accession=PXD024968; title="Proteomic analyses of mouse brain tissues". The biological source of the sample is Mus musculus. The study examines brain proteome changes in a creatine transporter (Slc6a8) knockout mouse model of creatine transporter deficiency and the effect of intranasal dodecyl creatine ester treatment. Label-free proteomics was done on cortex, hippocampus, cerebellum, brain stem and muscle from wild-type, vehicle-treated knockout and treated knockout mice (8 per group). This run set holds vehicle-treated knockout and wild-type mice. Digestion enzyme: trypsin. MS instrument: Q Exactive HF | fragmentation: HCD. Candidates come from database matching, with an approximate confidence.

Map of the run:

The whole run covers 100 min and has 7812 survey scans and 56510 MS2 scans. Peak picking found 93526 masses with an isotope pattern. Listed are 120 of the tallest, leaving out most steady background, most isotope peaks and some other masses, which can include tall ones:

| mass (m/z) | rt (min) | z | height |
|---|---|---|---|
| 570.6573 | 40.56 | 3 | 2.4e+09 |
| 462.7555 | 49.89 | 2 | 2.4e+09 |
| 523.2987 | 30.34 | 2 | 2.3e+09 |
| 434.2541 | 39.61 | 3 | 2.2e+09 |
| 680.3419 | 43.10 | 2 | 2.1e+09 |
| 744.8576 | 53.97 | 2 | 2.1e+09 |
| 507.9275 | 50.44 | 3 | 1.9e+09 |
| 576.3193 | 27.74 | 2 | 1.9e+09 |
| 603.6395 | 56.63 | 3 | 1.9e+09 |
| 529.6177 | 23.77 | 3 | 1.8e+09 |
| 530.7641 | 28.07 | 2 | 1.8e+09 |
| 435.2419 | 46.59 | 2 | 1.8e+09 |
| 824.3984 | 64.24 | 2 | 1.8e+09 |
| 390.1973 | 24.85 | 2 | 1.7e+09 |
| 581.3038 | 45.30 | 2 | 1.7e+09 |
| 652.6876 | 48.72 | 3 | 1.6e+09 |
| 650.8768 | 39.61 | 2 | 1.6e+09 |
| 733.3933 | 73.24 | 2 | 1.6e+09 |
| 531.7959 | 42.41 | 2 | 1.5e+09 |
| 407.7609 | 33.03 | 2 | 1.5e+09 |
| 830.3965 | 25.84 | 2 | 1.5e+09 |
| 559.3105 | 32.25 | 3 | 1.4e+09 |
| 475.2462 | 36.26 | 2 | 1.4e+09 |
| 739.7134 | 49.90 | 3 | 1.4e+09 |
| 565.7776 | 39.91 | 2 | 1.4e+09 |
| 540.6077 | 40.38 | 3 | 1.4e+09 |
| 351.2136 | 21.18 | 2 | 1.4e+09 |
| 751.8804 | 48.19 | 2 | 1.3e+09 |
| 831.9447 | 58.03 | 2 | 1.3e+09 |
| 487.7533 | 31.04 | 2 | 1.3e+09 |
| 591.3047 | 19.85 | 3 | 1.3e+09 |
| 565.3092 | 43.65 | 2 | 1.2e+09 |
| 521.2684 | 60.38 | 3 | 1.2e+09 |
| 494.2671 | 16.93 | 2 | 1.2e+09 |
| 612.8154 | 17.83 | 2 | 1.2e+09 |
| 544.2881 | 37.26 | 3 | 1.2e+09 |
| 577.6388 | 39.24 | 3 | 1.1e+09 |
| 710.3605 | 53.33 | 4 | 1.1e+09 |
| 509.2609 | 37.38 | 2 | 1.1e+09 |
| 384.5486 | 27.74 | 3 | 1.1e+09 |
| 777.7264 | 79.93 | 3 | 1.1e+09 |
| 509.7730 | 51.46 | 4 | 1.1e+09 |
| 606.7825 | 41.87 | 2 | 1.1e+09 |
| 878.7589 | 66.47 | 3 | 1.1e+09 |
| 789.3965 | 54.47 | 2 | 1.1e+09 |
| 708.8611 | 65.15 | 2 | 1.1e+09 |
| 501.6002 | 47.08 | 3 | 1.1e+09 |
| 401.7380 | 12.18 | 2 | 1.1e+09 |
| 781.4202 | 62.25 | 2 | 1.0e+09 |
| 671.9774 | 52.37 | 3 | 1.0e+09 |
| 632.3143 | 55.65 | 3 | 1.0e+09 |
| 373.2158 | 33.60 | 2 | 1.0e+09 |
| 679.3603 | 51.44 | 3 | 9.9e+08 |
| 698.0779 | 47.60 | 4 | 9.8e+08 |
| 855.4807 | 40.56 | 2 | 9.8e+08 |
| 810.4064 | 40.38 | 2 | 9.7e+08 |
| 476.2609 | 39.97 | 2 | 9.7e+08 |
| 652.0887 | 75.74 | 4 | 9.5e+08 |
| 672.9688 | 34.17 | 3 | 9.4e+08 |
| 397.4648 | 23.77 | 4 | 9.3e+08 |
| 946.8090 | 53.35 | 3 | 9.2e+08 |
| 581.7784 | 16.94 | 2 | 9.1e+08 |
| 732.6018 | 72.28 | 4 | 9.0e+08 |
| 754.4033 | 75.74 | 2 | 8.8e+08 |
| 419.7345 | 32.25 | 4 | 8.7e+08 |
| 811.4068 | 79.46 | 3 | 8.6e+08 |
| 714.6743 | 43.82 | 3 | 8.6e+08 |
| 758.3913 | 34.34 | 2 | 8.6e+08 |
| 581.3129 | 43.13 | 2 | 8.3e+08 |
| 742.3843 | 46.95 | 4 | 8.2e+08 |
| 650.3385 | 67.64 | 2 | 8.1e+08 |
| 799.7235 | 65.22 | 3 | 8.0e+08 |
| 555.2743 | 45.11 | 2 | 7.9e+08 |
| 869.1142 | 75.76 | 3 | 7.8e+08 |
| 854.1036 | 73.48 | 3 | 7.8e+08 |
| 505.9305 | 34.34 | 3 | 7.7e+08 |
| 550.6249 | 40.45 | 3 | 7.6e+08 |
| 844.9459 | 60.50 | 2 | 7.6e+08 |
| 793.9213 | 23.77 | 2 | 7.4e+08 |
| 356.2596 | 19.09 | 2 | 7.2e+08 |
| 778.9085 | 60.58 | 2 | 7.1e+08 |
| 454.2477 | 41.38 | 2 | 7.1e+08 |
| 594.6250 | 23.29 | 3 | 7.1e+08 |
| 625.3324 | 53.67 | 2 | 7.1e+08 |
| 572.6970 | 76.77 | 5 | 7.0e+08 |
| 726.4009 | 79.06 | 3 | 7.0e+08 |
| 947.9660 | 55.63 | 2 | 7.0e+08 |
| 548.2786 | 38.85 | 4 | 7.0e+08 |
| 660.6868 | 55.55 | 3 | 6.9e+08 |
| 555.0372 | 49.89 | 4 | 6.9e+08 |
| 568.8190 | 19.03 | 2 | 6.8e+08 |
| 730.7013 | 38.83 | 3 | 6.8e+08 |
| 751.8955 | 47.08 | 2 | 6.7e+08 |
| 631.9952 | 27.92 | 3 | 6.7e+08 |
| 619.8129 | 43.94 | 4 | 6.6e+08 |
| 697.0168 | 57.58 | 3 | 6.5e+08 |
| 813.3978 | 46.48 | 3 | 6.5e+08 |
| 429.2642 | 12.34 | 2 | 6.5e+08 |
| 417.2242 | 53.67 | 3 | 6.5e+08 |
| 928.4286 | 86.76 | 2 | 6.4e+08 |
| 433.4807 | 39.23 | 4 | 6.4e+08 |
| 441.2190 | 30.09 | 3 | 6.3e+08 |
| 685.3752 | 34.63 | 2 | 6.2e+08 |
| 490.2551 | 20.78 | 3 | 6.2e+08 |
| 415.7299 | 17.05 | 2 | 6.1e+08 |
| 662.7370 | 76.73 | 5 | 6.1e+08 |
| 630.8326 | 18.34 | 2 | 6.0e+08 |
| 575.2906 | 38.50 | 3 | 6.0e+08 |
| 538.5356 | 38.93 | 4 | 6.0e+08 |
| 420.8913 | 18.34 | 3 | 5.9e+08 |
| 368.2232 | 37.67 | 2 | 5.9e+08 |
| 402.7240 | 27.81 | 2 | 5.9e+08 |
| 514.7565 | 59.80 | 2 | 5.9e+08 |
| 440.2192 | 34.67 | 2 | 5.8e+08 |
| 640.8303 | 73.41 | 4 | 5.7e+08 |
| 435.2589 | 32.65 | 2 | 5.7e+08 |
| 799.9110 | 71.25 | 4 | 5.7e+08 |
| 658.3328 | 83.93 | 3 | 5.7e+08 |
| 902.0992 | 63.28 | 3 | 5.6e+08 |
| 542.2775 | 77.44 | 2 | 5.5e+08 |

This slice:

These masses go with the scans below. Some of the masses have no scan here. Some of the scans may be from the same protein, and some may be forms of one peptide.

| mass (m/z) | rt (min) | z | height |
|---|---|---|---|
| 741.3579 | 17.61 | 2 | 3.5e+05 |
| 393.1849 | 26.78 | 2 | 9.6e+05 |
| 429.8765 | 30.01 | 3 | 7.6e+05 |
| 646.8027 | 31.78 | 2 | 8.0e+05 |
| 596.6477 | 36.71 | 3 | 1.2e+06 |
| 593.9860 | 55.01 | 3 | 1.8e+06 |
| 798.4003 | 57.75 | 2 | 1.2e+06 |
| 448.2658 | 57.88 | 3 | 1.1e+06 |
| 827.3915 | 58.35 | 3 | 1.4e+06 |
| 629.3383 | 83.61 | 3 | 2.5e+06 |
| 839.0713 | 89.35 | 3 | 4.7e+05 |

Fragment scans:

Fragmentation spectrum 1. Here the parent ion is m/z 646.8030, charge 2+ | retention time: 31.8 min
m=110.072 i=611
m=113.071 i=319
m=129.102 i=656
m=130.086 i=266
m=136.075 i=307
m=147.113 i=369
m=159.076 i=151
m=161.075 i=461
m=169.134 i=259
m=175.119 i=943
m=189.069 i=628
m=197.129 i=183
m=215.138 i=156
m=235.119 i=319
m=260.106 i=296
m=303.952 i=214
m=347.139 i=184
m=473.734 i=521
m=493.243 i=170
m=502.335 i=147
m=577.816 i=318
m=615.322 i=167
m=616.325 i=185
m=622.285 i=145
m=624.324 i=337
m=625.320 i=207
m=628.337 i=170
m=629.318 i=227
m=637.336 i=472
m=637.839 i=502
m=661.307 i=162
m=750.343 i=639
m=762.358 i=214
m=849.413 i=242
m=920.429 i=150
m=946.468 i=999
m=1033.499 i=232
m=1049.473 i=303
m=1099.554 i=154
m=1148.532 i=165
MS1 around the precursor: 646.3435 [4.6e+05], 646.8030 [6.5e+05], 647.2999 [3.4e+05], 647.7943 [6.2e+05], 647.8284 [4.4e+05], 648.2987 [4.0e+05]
Proposed peptide: GMASPVGAEGGMTK
Certainty: very high
Protein: Nebulin-related-anchoring protein (Nrap, Q80XB4)
Peak assignments:
m=110.072 i=611 = ?
m=113.071 i=319 = ?
m=129.102 i=656 = y1-18
m=130.086 i=266 = y1-17
m=136.075 i=307 = ?
m=147.113 i=369 = y1
m=159.076 i=151 = ?
m=161.075 i=461 = a2
m=169.134 i=259 = ?
m=175.119 i=943 = ?
m=189.069 i=628 = b2
m=197.129 i=183 = ?
m=215.138 i=156 = ?
m=235.119 i=319 = ?
m=260.106 i=296 = b3
m=303.952 i=214 = ?
m=347.139 i=184 = b4
m=473.734 i=521 = y10(2+)
m=493.243 i=170 = y5
m=502.335 i=147 = ?
m=577.816 i=318 = ?
m=615.322 i=167 = ?
m=616.325 i=185 = ?
m=622.285 i=145 = y6
m=624.324 i=337 = ?
m=625.320 i=207 = ?
m=628.337 i=170 = ?
m=629.318 i=227 = ?
m=637.336 i=472 = ?
m=637.839 i=502 = ?
m=661.307 i=162 = ?
m=750.343 i=639 = y8
m=762.358 i=214 = ?
m=849.413 i=242 = y9
m=920.429 i=150 = ?
m=946.468 i=999 = y10
m=1033.499 i=232 = y11
m=1049.473 i=303 = ?
m=1099.554 i=154 = ?
m=1148.532 i=165 = ?

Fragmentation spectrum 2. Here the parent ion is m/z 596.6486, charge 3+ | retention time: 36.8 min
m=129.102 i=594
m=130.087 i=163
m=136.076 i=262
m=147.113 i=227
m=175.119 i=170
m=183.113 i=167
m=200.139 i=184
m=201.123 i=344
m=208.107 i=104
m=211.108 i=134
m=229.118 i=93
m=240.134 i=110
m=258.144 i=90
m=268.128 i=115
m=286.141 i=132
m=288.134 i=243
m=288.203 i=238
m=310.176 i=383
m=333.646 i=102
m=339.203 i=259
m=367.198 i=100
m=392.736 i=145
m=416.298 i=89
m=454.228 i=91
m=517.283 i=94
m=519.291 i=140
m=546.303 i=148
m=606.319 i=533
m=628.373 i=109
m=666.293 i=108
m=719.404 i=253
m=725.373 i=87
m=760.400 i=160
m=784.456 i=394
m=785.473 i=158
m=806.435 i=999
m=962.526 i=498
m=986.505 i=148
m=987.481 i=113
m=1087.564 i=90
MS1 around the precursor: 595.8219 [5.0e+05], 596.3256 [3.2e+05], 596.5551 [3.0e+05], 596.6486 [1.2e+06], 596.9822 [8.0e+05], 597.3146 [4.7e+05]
Proposed peptide: QPLPQHTSDPEQLGLK
Certainty: high
Protein: Nebulin-related-anchoring protein (Nrap, Q80XB4)
Peak assignments:
m=129.102 i=594 = y1-18
m=130.087 i=163 = y1-17
m=136.076 i=262 = ?
m=147.113 i=227 = y1
m=175.119 i=170 = ?
m=183.113 i=167 = ?
m=200.139 i=184 = ?
m=201.123 i=344 = ?
m=208.107 i=104 = b2-18
m=211.108 i=134 = ?
m=229.118 i=93 = ?
m=240.134 i=110 = ?
m=258.144 i=90 = ?
m=268.128 i=115 = ?
m=286.141 i=132 = ?
m=288.134 i=243 = ?
m=288.203 i=238 = ?
m=310.176 i=383 = ?
m=333.646 i=102 = ?
m=339.203 i=259 = b3
m=367.198 i=100 = ?
m=392.736 i=145 = y7(2+)
m=416.298 i=89 = ?
m=454.228 i=91 = ?
m=517.283 i=94 = ?
m=519.291 i=140 = ?
m=546.303 i=148 = b5-18
m=606.319 i=533 = ?
m=628.373 i=109 = ?
m=666.293 i=108 = ?
m=719.404 i=253 = ?
m=725.373 i=87 = y13(2+)
m=760.400 i=160 = ?
m=784.456 i=394 = y7
m=785.473 i=158 = ?
m=806.435 i=999 = ?
m=962.526 i=498 = ?
m=986.505 i=148 = y9
m=987.481 i=113 = ?
m=1087.564 i=90 = y10
Probably mixed in: EVGVSISGSTVR, 2+, precursor 595.82. Ions: 175.119 [y1]; 229.118 [b2]; 286.141 [b3]; 519.291 [y5]; 606.319 [y6]; 719.404 [y7]; 806.435 [y8]; 962.526 [y10]

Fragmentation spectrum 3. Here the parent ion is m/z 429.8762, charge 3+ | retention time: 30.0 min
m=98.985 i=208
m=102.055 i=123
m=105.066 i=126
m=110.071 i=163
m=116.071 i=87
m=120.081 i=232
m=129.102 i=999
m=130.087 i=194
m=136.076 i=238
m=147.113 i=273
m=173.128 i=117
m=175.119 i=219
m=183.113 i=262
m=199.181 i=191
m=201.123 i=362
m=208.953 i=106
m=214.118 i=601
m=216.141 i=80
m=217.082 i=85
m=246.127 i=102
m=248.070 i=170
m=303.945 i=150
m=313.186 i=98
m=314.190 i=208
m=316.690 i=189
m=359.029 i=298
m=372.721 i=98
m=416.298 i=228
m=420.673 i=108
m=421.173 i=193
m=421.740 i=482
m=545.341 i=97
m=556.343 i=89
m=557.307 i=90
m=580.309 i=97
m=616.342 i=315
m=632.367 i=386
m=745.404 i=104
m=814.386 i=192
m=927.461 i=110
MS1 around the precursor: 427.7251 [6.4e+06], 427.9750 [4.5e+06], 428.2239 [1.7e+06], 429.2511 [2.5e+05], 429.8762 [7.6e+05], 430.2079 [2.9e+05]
Proposed peptide: ISC(+57.02)IDQTWHK
Certainty: moderate
Protein: Nebulin-related-anchoring protein (Nrap, Q80XB4), if the peptide is right
Peak assignments:
m=98.985 i=208 = ?
m=102.055 i=123 = ?
m=105.066 i=126 = ?
m=110.071 i=163 = immonium H
m=116.071 i=87 = ?
m=120.081 i=232 = ?
m=129.102 i=999 = y1-18
m=130.087 i=194 = y1-17
m=136.076 i=238 = ?
m=147.113 i=273 = y1
m=173.128 i=117 = a2
m=175.119 i=219 = ?
m=183.113 i=262 = b2-18
m=199.181 i=191 = ?
m=201.123 i=362 = b2
m=208.953 i=106 = ?
m=214.118 i=601 = ?
m=216.141 i=80 = ?
m=217.082 i=85 = ?
m=246.127 i=102 = ?
m=248.070 i=170 = ?
m=303.945 i=150 = ?
m=313.186 i=98 = ?
m=314.190 i=208 = ?
m=316.690 i=189 = ?
m=359.029 i=298 = ?
m=372.721 i=98 = ?
m=416.298 i=228 = ?
m=420.673 i=108 = ?
m=421.173 i=193 = ?
m=421.740 i=482 = ?
m=545.341 i=97 = ?
m=556.343 i=89 = ?
m=557.307 i=90 = ?
m=580.309 i=97 = ?
m=616.342 i=315 = ?
m=632.367 i=386 = ?
m=745.404 i=104 = ?
m=814.386 i=192 = y6
m=927.461 i=110 = y7

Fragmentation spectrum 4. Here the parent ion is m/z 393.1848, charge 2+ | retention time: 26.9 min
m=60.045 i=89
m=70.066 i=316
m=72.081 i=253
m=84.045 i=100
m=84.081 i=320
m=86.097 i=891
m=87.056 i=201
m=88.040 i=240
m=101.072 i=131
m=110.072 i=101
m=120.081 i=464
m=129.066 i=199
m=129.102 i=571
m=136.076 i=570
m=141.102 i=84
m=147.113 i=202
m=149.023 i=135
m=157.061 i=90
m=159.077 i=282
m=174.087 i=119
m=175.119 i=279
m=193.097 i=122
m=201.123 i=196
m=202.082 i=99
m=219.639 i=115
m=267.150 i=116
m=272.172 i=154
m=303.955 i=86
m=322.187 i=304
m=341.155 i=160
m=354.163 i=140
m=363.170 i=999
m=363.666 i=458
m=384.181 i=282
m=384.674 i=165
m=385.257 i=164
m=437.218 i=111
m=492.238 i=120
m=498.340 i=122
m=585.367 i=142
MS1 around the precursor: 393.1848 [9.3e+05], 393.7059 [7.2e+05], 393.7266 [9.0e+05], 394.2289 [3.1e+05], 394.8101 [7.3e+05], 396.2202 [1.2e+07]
Proposed peptide: AGGYDFR
Certainty: high
Protein: Nebulin-related-anchoring protein (Nrap, Q80XB4)
Peak assignments:
m=60.045 i=89 = ?
m=70.066 i=316 = ?
m=72.081 i=253 = ?
m=84.045 i=100 = ?
m=84.081 i=320 = ?
m=86.097 i=891 = ?
m=87.056 i=201 = ?
m=88.040 i=240 = immonium D
m=101.072 i=131 = a2
m=110.072 i=101 = ?
m=120.081 i=464 = immonium F
m=129.066 i=199 = b2
m=129.102 i=571 = ?
m=136.076 i=570 = immonium Y
m=141.102 i=84 = ?
m=147.113 i=202 = ?
m=149.023 i=135 = ?
m=157.061 i=90 = ?
m=159.077 i=282 = ?
m=174.087 i=119 = ?
m=175.119 i=279 = y1
m=193.097 i=122 = ?
m=201.123 i=196 = ?
m=202.082 i=99 = ?
m=219.639 i=115 = ?
m=267.150 i=116 = ?
m=272.172 i=154 = ?
m=303.955 i=86 = ?
m=322.187 i=304 = y2
m=341.155 i=160 = ?
m=354.163 i=140 = ?
m=363.170 i=999 = ?
m=363.666 i=458 = ?
m=384.181 i=282 = precursor-18(2+)
m=384.674 i=165 = precursor-17(2+)
m=385.257 i=164 = ?
m=437.218 i=111 = y3
m=492.238 i=120 = ?
m=498.340 i=122 = ?
m=585.367 i=142 = ?

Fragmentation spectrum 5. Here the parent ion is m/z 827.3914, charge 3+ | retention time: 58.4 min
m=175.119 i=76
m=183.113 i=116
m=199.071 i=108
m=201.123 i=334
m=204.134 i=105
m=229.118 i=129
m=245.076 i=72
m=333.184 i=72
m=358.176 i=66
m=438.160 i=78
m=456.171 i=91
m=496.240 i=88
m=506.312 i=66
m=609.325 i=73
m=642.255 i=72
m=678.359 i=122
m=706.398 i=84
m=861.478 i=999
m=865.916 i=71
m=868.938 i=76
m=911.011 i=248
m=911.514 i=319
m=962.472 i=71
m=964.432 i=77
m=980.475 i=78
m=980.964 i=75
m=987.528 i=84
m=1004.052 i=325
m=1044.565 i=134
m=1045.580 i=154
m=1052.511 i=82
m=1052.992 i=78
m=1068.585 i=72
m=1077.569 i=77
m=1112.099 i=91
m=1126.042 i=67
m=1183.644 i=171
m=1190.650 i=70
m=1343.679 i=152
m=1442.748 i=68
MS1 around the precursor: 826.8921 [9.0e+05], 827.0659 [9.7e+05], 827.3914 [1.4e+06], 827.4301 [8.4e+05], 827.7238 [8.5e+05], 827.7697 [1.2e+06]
Proposed peptide: EVFGSGTAC(+57.02)QVC(+57.02)PVHQILYEGK isolated at M+1
Certainty: moderate
Next best: EVFGSGTAC(+57.02)Q(+0.98)VC(+57.02)PVHQILYEGK, very low
Protein: Branched-chain-amino-acid aminotransferase, mitochondrial (Bcat2, O35855), if the peptide is right
Peak assignments under the best match:
m=175.119 i=76 = ?
m=183.113 i=116 = ?
m=199.071 i=108 = ?
m=201.123 i=334 = a2
m=204.134 i=105 = y2
m=229.118 i=129 = b2
m=245.076 i=72 = ?
m=333.184 i=72 = ?
m=358.176 i=66 = b3-18
m=438.160 i=78 = ?
m=456.171 i=91 = ?
m=496.240 i=88 = y4
m=506.312 i=66 = ?
m=609.325 i=73 = y5
m=642.255 i=72 = ?
m=678.359 i=122 = ?
m=706.398 i=84 = ?
m=861.478 i=999 = ?
m=865.916 i=71 = y14(2+)
m=868.938 i=76 = ?
m=911.011 i=248 = ?
m=911.514 i=319 = ?
m=962.472 i=71 = ?
m=964.432 i=77 = ?
m=980.475 i=78 = y17(2+)
m=980.964 i=75 = ?
m=987.528 i=84 = y8
m=1004.052 i=325 = ?
m=1044.565 i=134 = ?
m=1045.580 i=154 = ?
m=1052.511 i=82 = y19(2+)
m=1052.992 i=78 = ?
m=1068.585 i=72 = y9-18
m=1077.569 i=77 = ?
m=1112.099 i=91 = ?
m=1126.042 i=67 = y20(2+)
m=1183.644 i=171 = y10
m=1190.650 i=70 = ?
m=1343.679 i=152 = y11
m=1442.748 i=68 = y12

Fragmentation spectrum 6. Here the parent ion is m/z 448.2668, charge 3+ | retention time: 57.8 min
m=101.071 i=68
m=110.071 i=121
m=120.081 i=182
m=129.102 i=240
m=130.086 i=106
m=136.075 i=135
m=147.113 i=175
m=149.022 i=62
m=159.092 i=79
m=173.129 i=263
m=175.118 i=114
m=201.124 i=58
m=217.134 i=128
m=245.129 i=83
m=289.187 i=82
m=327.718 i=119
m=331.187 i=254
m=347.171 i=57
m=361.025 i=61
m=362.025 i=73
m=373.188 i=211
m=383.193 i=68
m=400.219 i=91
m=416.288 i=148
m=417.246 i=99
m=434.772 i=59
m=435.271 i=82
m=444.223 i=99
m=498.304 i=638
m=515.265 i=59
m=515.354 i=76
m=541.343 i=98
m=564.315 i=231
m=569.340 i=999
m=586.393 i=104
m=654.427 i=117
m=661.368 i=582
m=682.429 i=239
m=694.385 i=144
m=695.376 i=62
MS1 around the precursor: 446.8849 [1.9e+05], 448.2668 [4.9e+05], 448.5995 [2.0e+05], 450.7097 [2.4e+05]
Proposed peptide: LRLDALPFQAAK
Certainty: very high
Protein: Nebulin-related-anchoring protein (Nrap, Q80XB4)
Peak assignments:
m=101.071 i=68 = immonium Q
m=110.071 i=121 = ?
m=120.081 i=182 = immonium F
m=129.102 i=240 = y1-18
m=130.086 i=106 = y1-17
m=136.075 i=135 = ?
m=147.113 i=175 = y1
m=149.022 i=62 = ?
m=159.092 i=79 = ?
m=173.129 i=263 = ?
m=175.118 i=114 = ?
m=201.124 i=58 = y2-17
m=217.134 i=128 = internal PF-28
m=245.129 i=83 = internal PF
m=289.187 i=82 = y3
m=327.718 i=119 = ?
m=331.187 i=254 = y6(2+)
m=347.171 i=57 = internal FQA
m=361.025 i=61 = ?
m=362.025 i=73 = ?
m=373.188 i=211 = internal PFQ
m=383.193 i=68 = ?
m=400.219 i=91 = y4-17
m=416.288 i=148 = ?
m=417.246 i=99 = y4
m=434.772 i=59 = ?
m=435.271 i=82 = ?
m=444.223 i=99 = internal PFQA
m=498.304 i=638 = b4
m=515.265 i=59 = internal PFQAA
m=515.354 i=76 = ?
m=541.343 i=98 = a5
m=564.315 i=231 = y5
m=569.340 i=999 = b5
m=586.393 i=104 = ?
m=654.427 i=117 = a6
m=661.368 i=582 = y6
m=682.429 i=239 = b6
m=694.385 i=144 = ?
m=695.376 i=62 = ?

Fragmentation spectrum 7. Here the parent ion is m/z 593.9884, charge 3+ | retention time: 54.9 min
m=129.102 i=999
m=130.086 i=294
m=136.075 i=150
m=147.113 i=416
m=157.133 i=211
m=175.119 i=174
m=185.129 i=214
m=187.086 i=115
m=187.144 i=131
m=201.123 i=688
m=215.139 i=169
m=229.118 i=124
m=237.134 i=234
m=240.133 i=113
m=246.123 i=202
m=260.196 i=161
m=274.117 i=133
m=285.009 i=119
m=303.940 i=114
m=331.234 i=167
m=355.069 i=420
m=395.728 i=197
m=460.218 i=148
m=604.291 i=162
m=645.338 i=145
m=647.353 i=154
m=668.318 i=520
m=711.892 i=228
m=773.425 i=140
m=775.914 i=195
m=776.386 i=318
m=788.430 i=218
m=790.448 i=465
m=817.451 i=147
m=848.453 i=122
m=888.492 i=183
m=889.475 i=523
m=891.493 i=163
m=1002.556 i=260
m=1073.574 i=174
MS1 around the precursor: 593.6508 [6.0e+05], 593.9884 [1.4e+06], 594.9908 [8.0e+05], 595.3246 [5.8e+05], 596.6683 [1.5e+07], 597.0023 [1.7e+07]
Proposed peptide: GKGSFPAMITPAYQIAK
Certainty: high
Protein: Nebulin-related-anchoring protein (Nrap, Q80XB4)
Peak assignments:
m=129.102 i=999 = y1-18
m=130.086 i=294 = y1-17
m=136.075 i=150 = immonium Y
m=147.113 i=416 = y1
m=157.133 i=211 = ?
m=175.119 i=174 = ?
m=185.129 i=214 = ?
m=187.086 i=115 = ?
m=187.144 i=131 = ?
m=201.123 i=688 = y2-17
m=215.139 i=169 = ?
m=229.118 i=124 = ?
m=237.134 i=234 = ?
m=240.133 i=113 = ?
m=246.123 i=202 = ?
m=260.196 i=161 = ?
m=274.117 i=133 = ?
m=285.009 i=119 = ?
m=303.940 i=114 = ?
m=331.234 i=167 = y3
m=355.069 i=420 = ?
m=395.728 i=197 = y7(2+)
m=460.218 i=148 = b5-17
m=604.291 i=162 = ?
m=645.338 i=145 = b7
m=647.353 i=154 = ?
m=668.318 i=520 = ?
m=711.892 i=228 = ?
m=773.425 i=140 = y7-17
m=775.914 i=195 = ?
m=776.386 i=318 = b8
m=788.430 i=218 = ?
m=790.448 i=465 = y7
m=817.451 i=147 = ?
m=848.453 i=122 = ?
m=888.492 i=183 = ?
m=889.475 i=523 = ?
m=891.493 i=163 = y8
m=1002.556 i=260 = ?
m=1073.574 i=174 = ?

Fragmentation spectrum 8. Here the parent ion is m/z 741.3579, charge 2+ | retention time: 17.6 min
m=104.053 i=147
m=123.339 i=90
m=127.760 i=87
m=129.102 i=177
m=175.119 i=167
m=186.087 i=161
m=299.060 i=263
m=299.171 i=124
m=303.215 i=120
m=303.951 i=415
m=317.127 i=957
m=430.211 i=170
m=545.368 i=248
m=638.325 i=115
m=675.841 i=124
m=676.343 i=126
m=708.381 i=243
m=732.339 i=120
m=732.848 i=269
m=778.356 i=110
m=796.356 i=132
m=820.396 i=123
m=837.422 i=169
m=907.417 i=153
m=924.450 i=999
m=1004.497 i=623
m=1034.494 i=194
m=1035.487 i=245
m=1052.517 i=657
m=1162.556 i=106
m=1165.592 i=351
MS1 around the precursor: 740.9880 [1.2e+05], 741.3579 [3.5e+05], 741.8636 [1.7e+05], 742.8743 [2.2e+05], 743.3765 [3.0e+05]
Proposed peptide: MGQLQSENQYRK
Certainty: high
Protein: Nebulin-related-anchoring protein (Nrap, Q80XB4)
Peak assignments:
m=104.053 i=147 = immonium M
m=123.339 i=90 = ?
m=127.760 i=87 = ?
m=129.102 i=177 = y1-18
m=175.119 i=167 = ?
m=186.087 i=161 = internal GQ
m=299.060 i=263 = ?
m=299.171 i=124 = internal GQL
m=303.215 i=120 = y2
m=303.951 i=415 = ?
m=317.127 i=957 = b3
m=430.211 i=170 = b4
m=545.368 i=248 = ?
m=638.325 i=115 = y10-18(2+)
m=675.841 i=124 = y11(2+)
m=676.343 i=126 = y11(2+)+i
m=708.381 i=243 = y5
m=732.339 i=120 = ?
m=732.848 i=269 = precursor-17(2+)
m=778.356 i=110 = ?
m=796.356 i=132 = ?
m=820.396 i=123 = y6-17
m=837.422 i=169 = y6
m=907.417 i=153 = y7-17
m=924.450 i=999 = y7
m=1004.497 i=623 = ?
m=1034.494 i=194 = y8-18
m=1035.487 i=245 = y8-17
m=1052.517 i=657 = y8
m=1162.556 i=106 = ?
m=1165.592 i=351 = y9

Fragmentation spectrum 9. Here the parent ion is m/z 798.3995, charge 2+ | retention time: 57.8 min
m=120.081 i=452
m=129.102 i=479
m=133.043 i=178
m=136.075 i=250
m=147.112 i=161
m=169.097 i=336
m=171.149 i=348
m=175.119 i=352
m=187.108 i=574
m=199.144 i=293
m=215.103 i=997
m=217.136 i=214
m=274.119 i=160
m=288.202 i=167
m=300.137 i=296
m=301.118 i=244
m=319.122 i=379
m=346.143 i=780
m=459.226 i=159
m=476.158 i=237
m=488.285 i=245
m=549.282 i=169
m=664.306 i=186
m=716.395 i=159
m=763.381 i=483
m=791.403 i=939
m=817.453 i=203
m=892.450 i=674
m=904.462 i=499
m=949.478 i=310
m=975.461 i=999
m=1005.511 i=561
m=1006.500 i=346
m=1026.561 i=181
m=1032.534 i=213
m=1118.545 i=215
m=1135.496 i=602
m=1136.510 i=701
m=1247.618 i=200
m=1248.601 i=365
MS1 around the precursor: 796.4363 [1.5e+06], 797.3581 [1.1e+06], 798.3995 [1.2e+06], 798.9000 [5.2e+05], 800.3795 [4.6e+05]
Proposed peptide: GSFPAMITPAYQNAK
Certainty: low
Protein: Nebulin-related-anchoring protein (Nrap, Q80XB4), if the peptide is right
Peak assignments:
m=120.081 i=452 = immonium F
m=129.102 i=479 = y1-18
m=133.043 i=178 = ?
m=136.075 i=250 = immonium Y
m=147.112 i=161 = y1
m=169.097 i=336 = ?
m=171.149 i=348 = ?
m=175.119 i=352 = ?
m=187.108 i=574 = ?
m=199.144 i=293 = ?
m=215.103 i=997 = ?
m=217.136 i=214 = ?
m=274.119 i=160 = b3-18
m=288.202 i=167 = ?
m=300.137 i=296 = ?
m=301.118 i=244 = ?
m=319.122 i=379 = ?
m=346.143 i=780 = ?
m=459.226 i=159 = ?
m=476.158 i=237 = ?
m=488.285 i=245 = ?
m=549.282 i=169 = ?
m=664.306 i=186 = ?
m=716.395 i=159 = ?
m=763.381 i=483 = ?
m=791.403 i=939 = y7
m=817.453 i=203 = ?
m=892.450 i=674 = y8
m=904.462 i=499 = ?
m=949.478 i=310 = ?
m=975.461 i=999 = ?
m=1005.511 i=561 = ?
m=1006.500 i=346 = ?
m=1026.561 i=181 = ?
m=1032.534 i=213 = ?
m=1118.545 i=215 = b11-18
m=1135.496 i=602 = ?
m=1136.510 i=701 = ?
m=1247.618 i=200 = ?
m=1248.601 i=365 = ?
Probably mixed in: DVMIC(+57.02)PDTSLEDAK, 2+, precursor 797.36. Ions: 215.103 [b2]; 346.143 [b3]; 459.226 [b4]; 763.381 [y7]; 975.461 [y9]; 1135.496 [y10]

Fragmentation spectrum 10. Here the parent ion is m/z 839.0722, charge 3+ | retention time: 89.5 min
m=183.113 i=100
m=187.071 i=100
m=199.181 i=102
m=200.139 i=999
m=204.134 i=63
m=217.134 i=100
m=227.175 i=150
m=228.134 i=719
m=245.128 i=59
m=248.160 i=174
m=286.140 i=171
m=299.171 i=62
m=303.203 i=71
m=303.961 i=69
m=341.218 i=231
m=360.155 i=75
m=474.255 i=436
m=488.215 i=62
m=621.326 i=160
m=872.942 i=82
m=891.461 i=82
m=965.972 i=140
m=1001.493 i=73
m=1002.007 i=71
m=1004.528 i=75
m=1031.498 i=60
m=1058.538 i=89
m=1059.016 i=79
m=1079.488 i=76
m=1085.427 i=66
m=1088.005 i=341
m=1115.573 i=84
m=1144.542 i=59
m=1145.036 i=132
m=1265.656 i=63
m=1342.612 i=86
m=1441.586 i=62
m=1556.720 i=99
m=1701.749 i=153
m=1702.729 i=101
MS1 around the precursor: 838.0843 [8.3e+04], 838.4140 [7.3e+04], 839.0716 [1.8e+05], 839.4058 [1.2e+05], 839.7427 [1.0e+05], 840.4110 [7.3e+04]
Proposed peptide: NIIPFDQMTIDDLNEIFPETK with a sodium ion in place of a proton (+21.982 Da); the site is not settled
Certainty: low
Protein: ATP synthase peripheral stalk subunit d, mitochondrial (Atp5pd, Q9DCX2), if the peptide is right
Peak assignments:
m=183.113 i=100 = ?
m=187.071 i=100 = ?
m=199.181 i=102 = internal II-28
m=200.139 i=999 = a2
m=204.134 i=63 = ?
m=217.134 i=100 = internal PF-28
m=227.175 i=150 = internal II
m=228.134 i=719 = b2
m=245.128 i=59 = internal PF
m=248.160 i=174 = y2
m=286.140 i=171 = ?
m=299.171 i=62 = ?
m=303.203 i=71 = ?
m=303.961 i=69 = ?
m=341.218 i=231 = b3
m=360.155 i=75 = internal PFD
m=474.255 i=436 = y4
m=488.215 i=62 = internal PFDQ
m=621.326 i=160 = y5
m=872.942 i=82 = ?
m=891.461 i=82 = ?
m=965.972 i=140 = ?
m=1001.493 i=73 = ?
m=1002.007 i=71 = ?
m=1004.528 i=75 = ?
m=1031.498 i=60 = ?
m=1058.538 i=89 = ?
m=1059.016 i=79 = ?
m=1079.488 i=76 = y18-17(2+)
m=1085.427 i=66 = ?
m=1088.005 i=341 = y18(2+)
m=1115.573 i=84 = ?
m=1144.542 i=59 = y19(2+)
m=1145.036 i=132 = y19(2+)+i
m=1265.656 i=63 = ?
m=1342.612 i=86 = y11
m=1441.586 i=62 = ?
m=1556.720 i=99 = ?
m=1701.749 i=153 = ?
m=1702.729 i=101 = ?

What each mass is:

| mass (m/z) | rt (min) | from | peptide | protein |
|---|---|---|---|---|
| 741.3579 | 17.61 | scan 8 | MGQLQSENQYRK | Nrap |
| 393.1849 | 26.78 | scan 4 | AGGYDFR | Nrap |
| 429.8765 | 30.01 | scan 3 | ISC(+57.02)IDQTWHK (uncertain) | Nrap, if the peptide is right |
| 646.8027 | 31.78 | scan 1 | GMASPVGAEGGMTK | Nrap |
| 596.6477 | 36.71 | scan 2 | QPLPQHTSDPEQLGLK | Nrap |
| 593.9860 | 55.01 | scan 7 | GKGSFPAMITPAYQIAK | Nrap |
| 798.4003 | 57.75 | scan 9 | GSFPAMITPAYQNAK (uncertain) | Nrap, if the peptide is right |
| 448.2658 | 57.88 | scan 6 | LRLDALPFQAAK | Nrap |
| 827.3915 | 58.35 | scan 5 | EVFGSGTAC(+57.02)QVC(+57.02)PVHQILYEGK isolated at M+1 (uncertain) | Bcat2, if the peptide is right |
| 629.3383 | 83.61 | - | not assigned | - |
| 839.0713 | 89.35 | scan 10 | NIIPFDQMTIDDLNEIFPETK and a sodium ion in place of a proton (+21.982 Da), position not fixed by the fragments (only a guess) | Atp5pd, if the peptide is right |

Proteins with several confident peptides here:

- Scans 1, 2, 4, 6, 7 and 8: 6 peptides of Nebulin-related-anchoring protein (Nrap, Q80XB4). These scans cover residues 235-251, 272-285, 1040-1051, 1334-1345, 1521-1527 and 1623-1638 of its 1728 residues. Scans 3 and 9 may belong here too.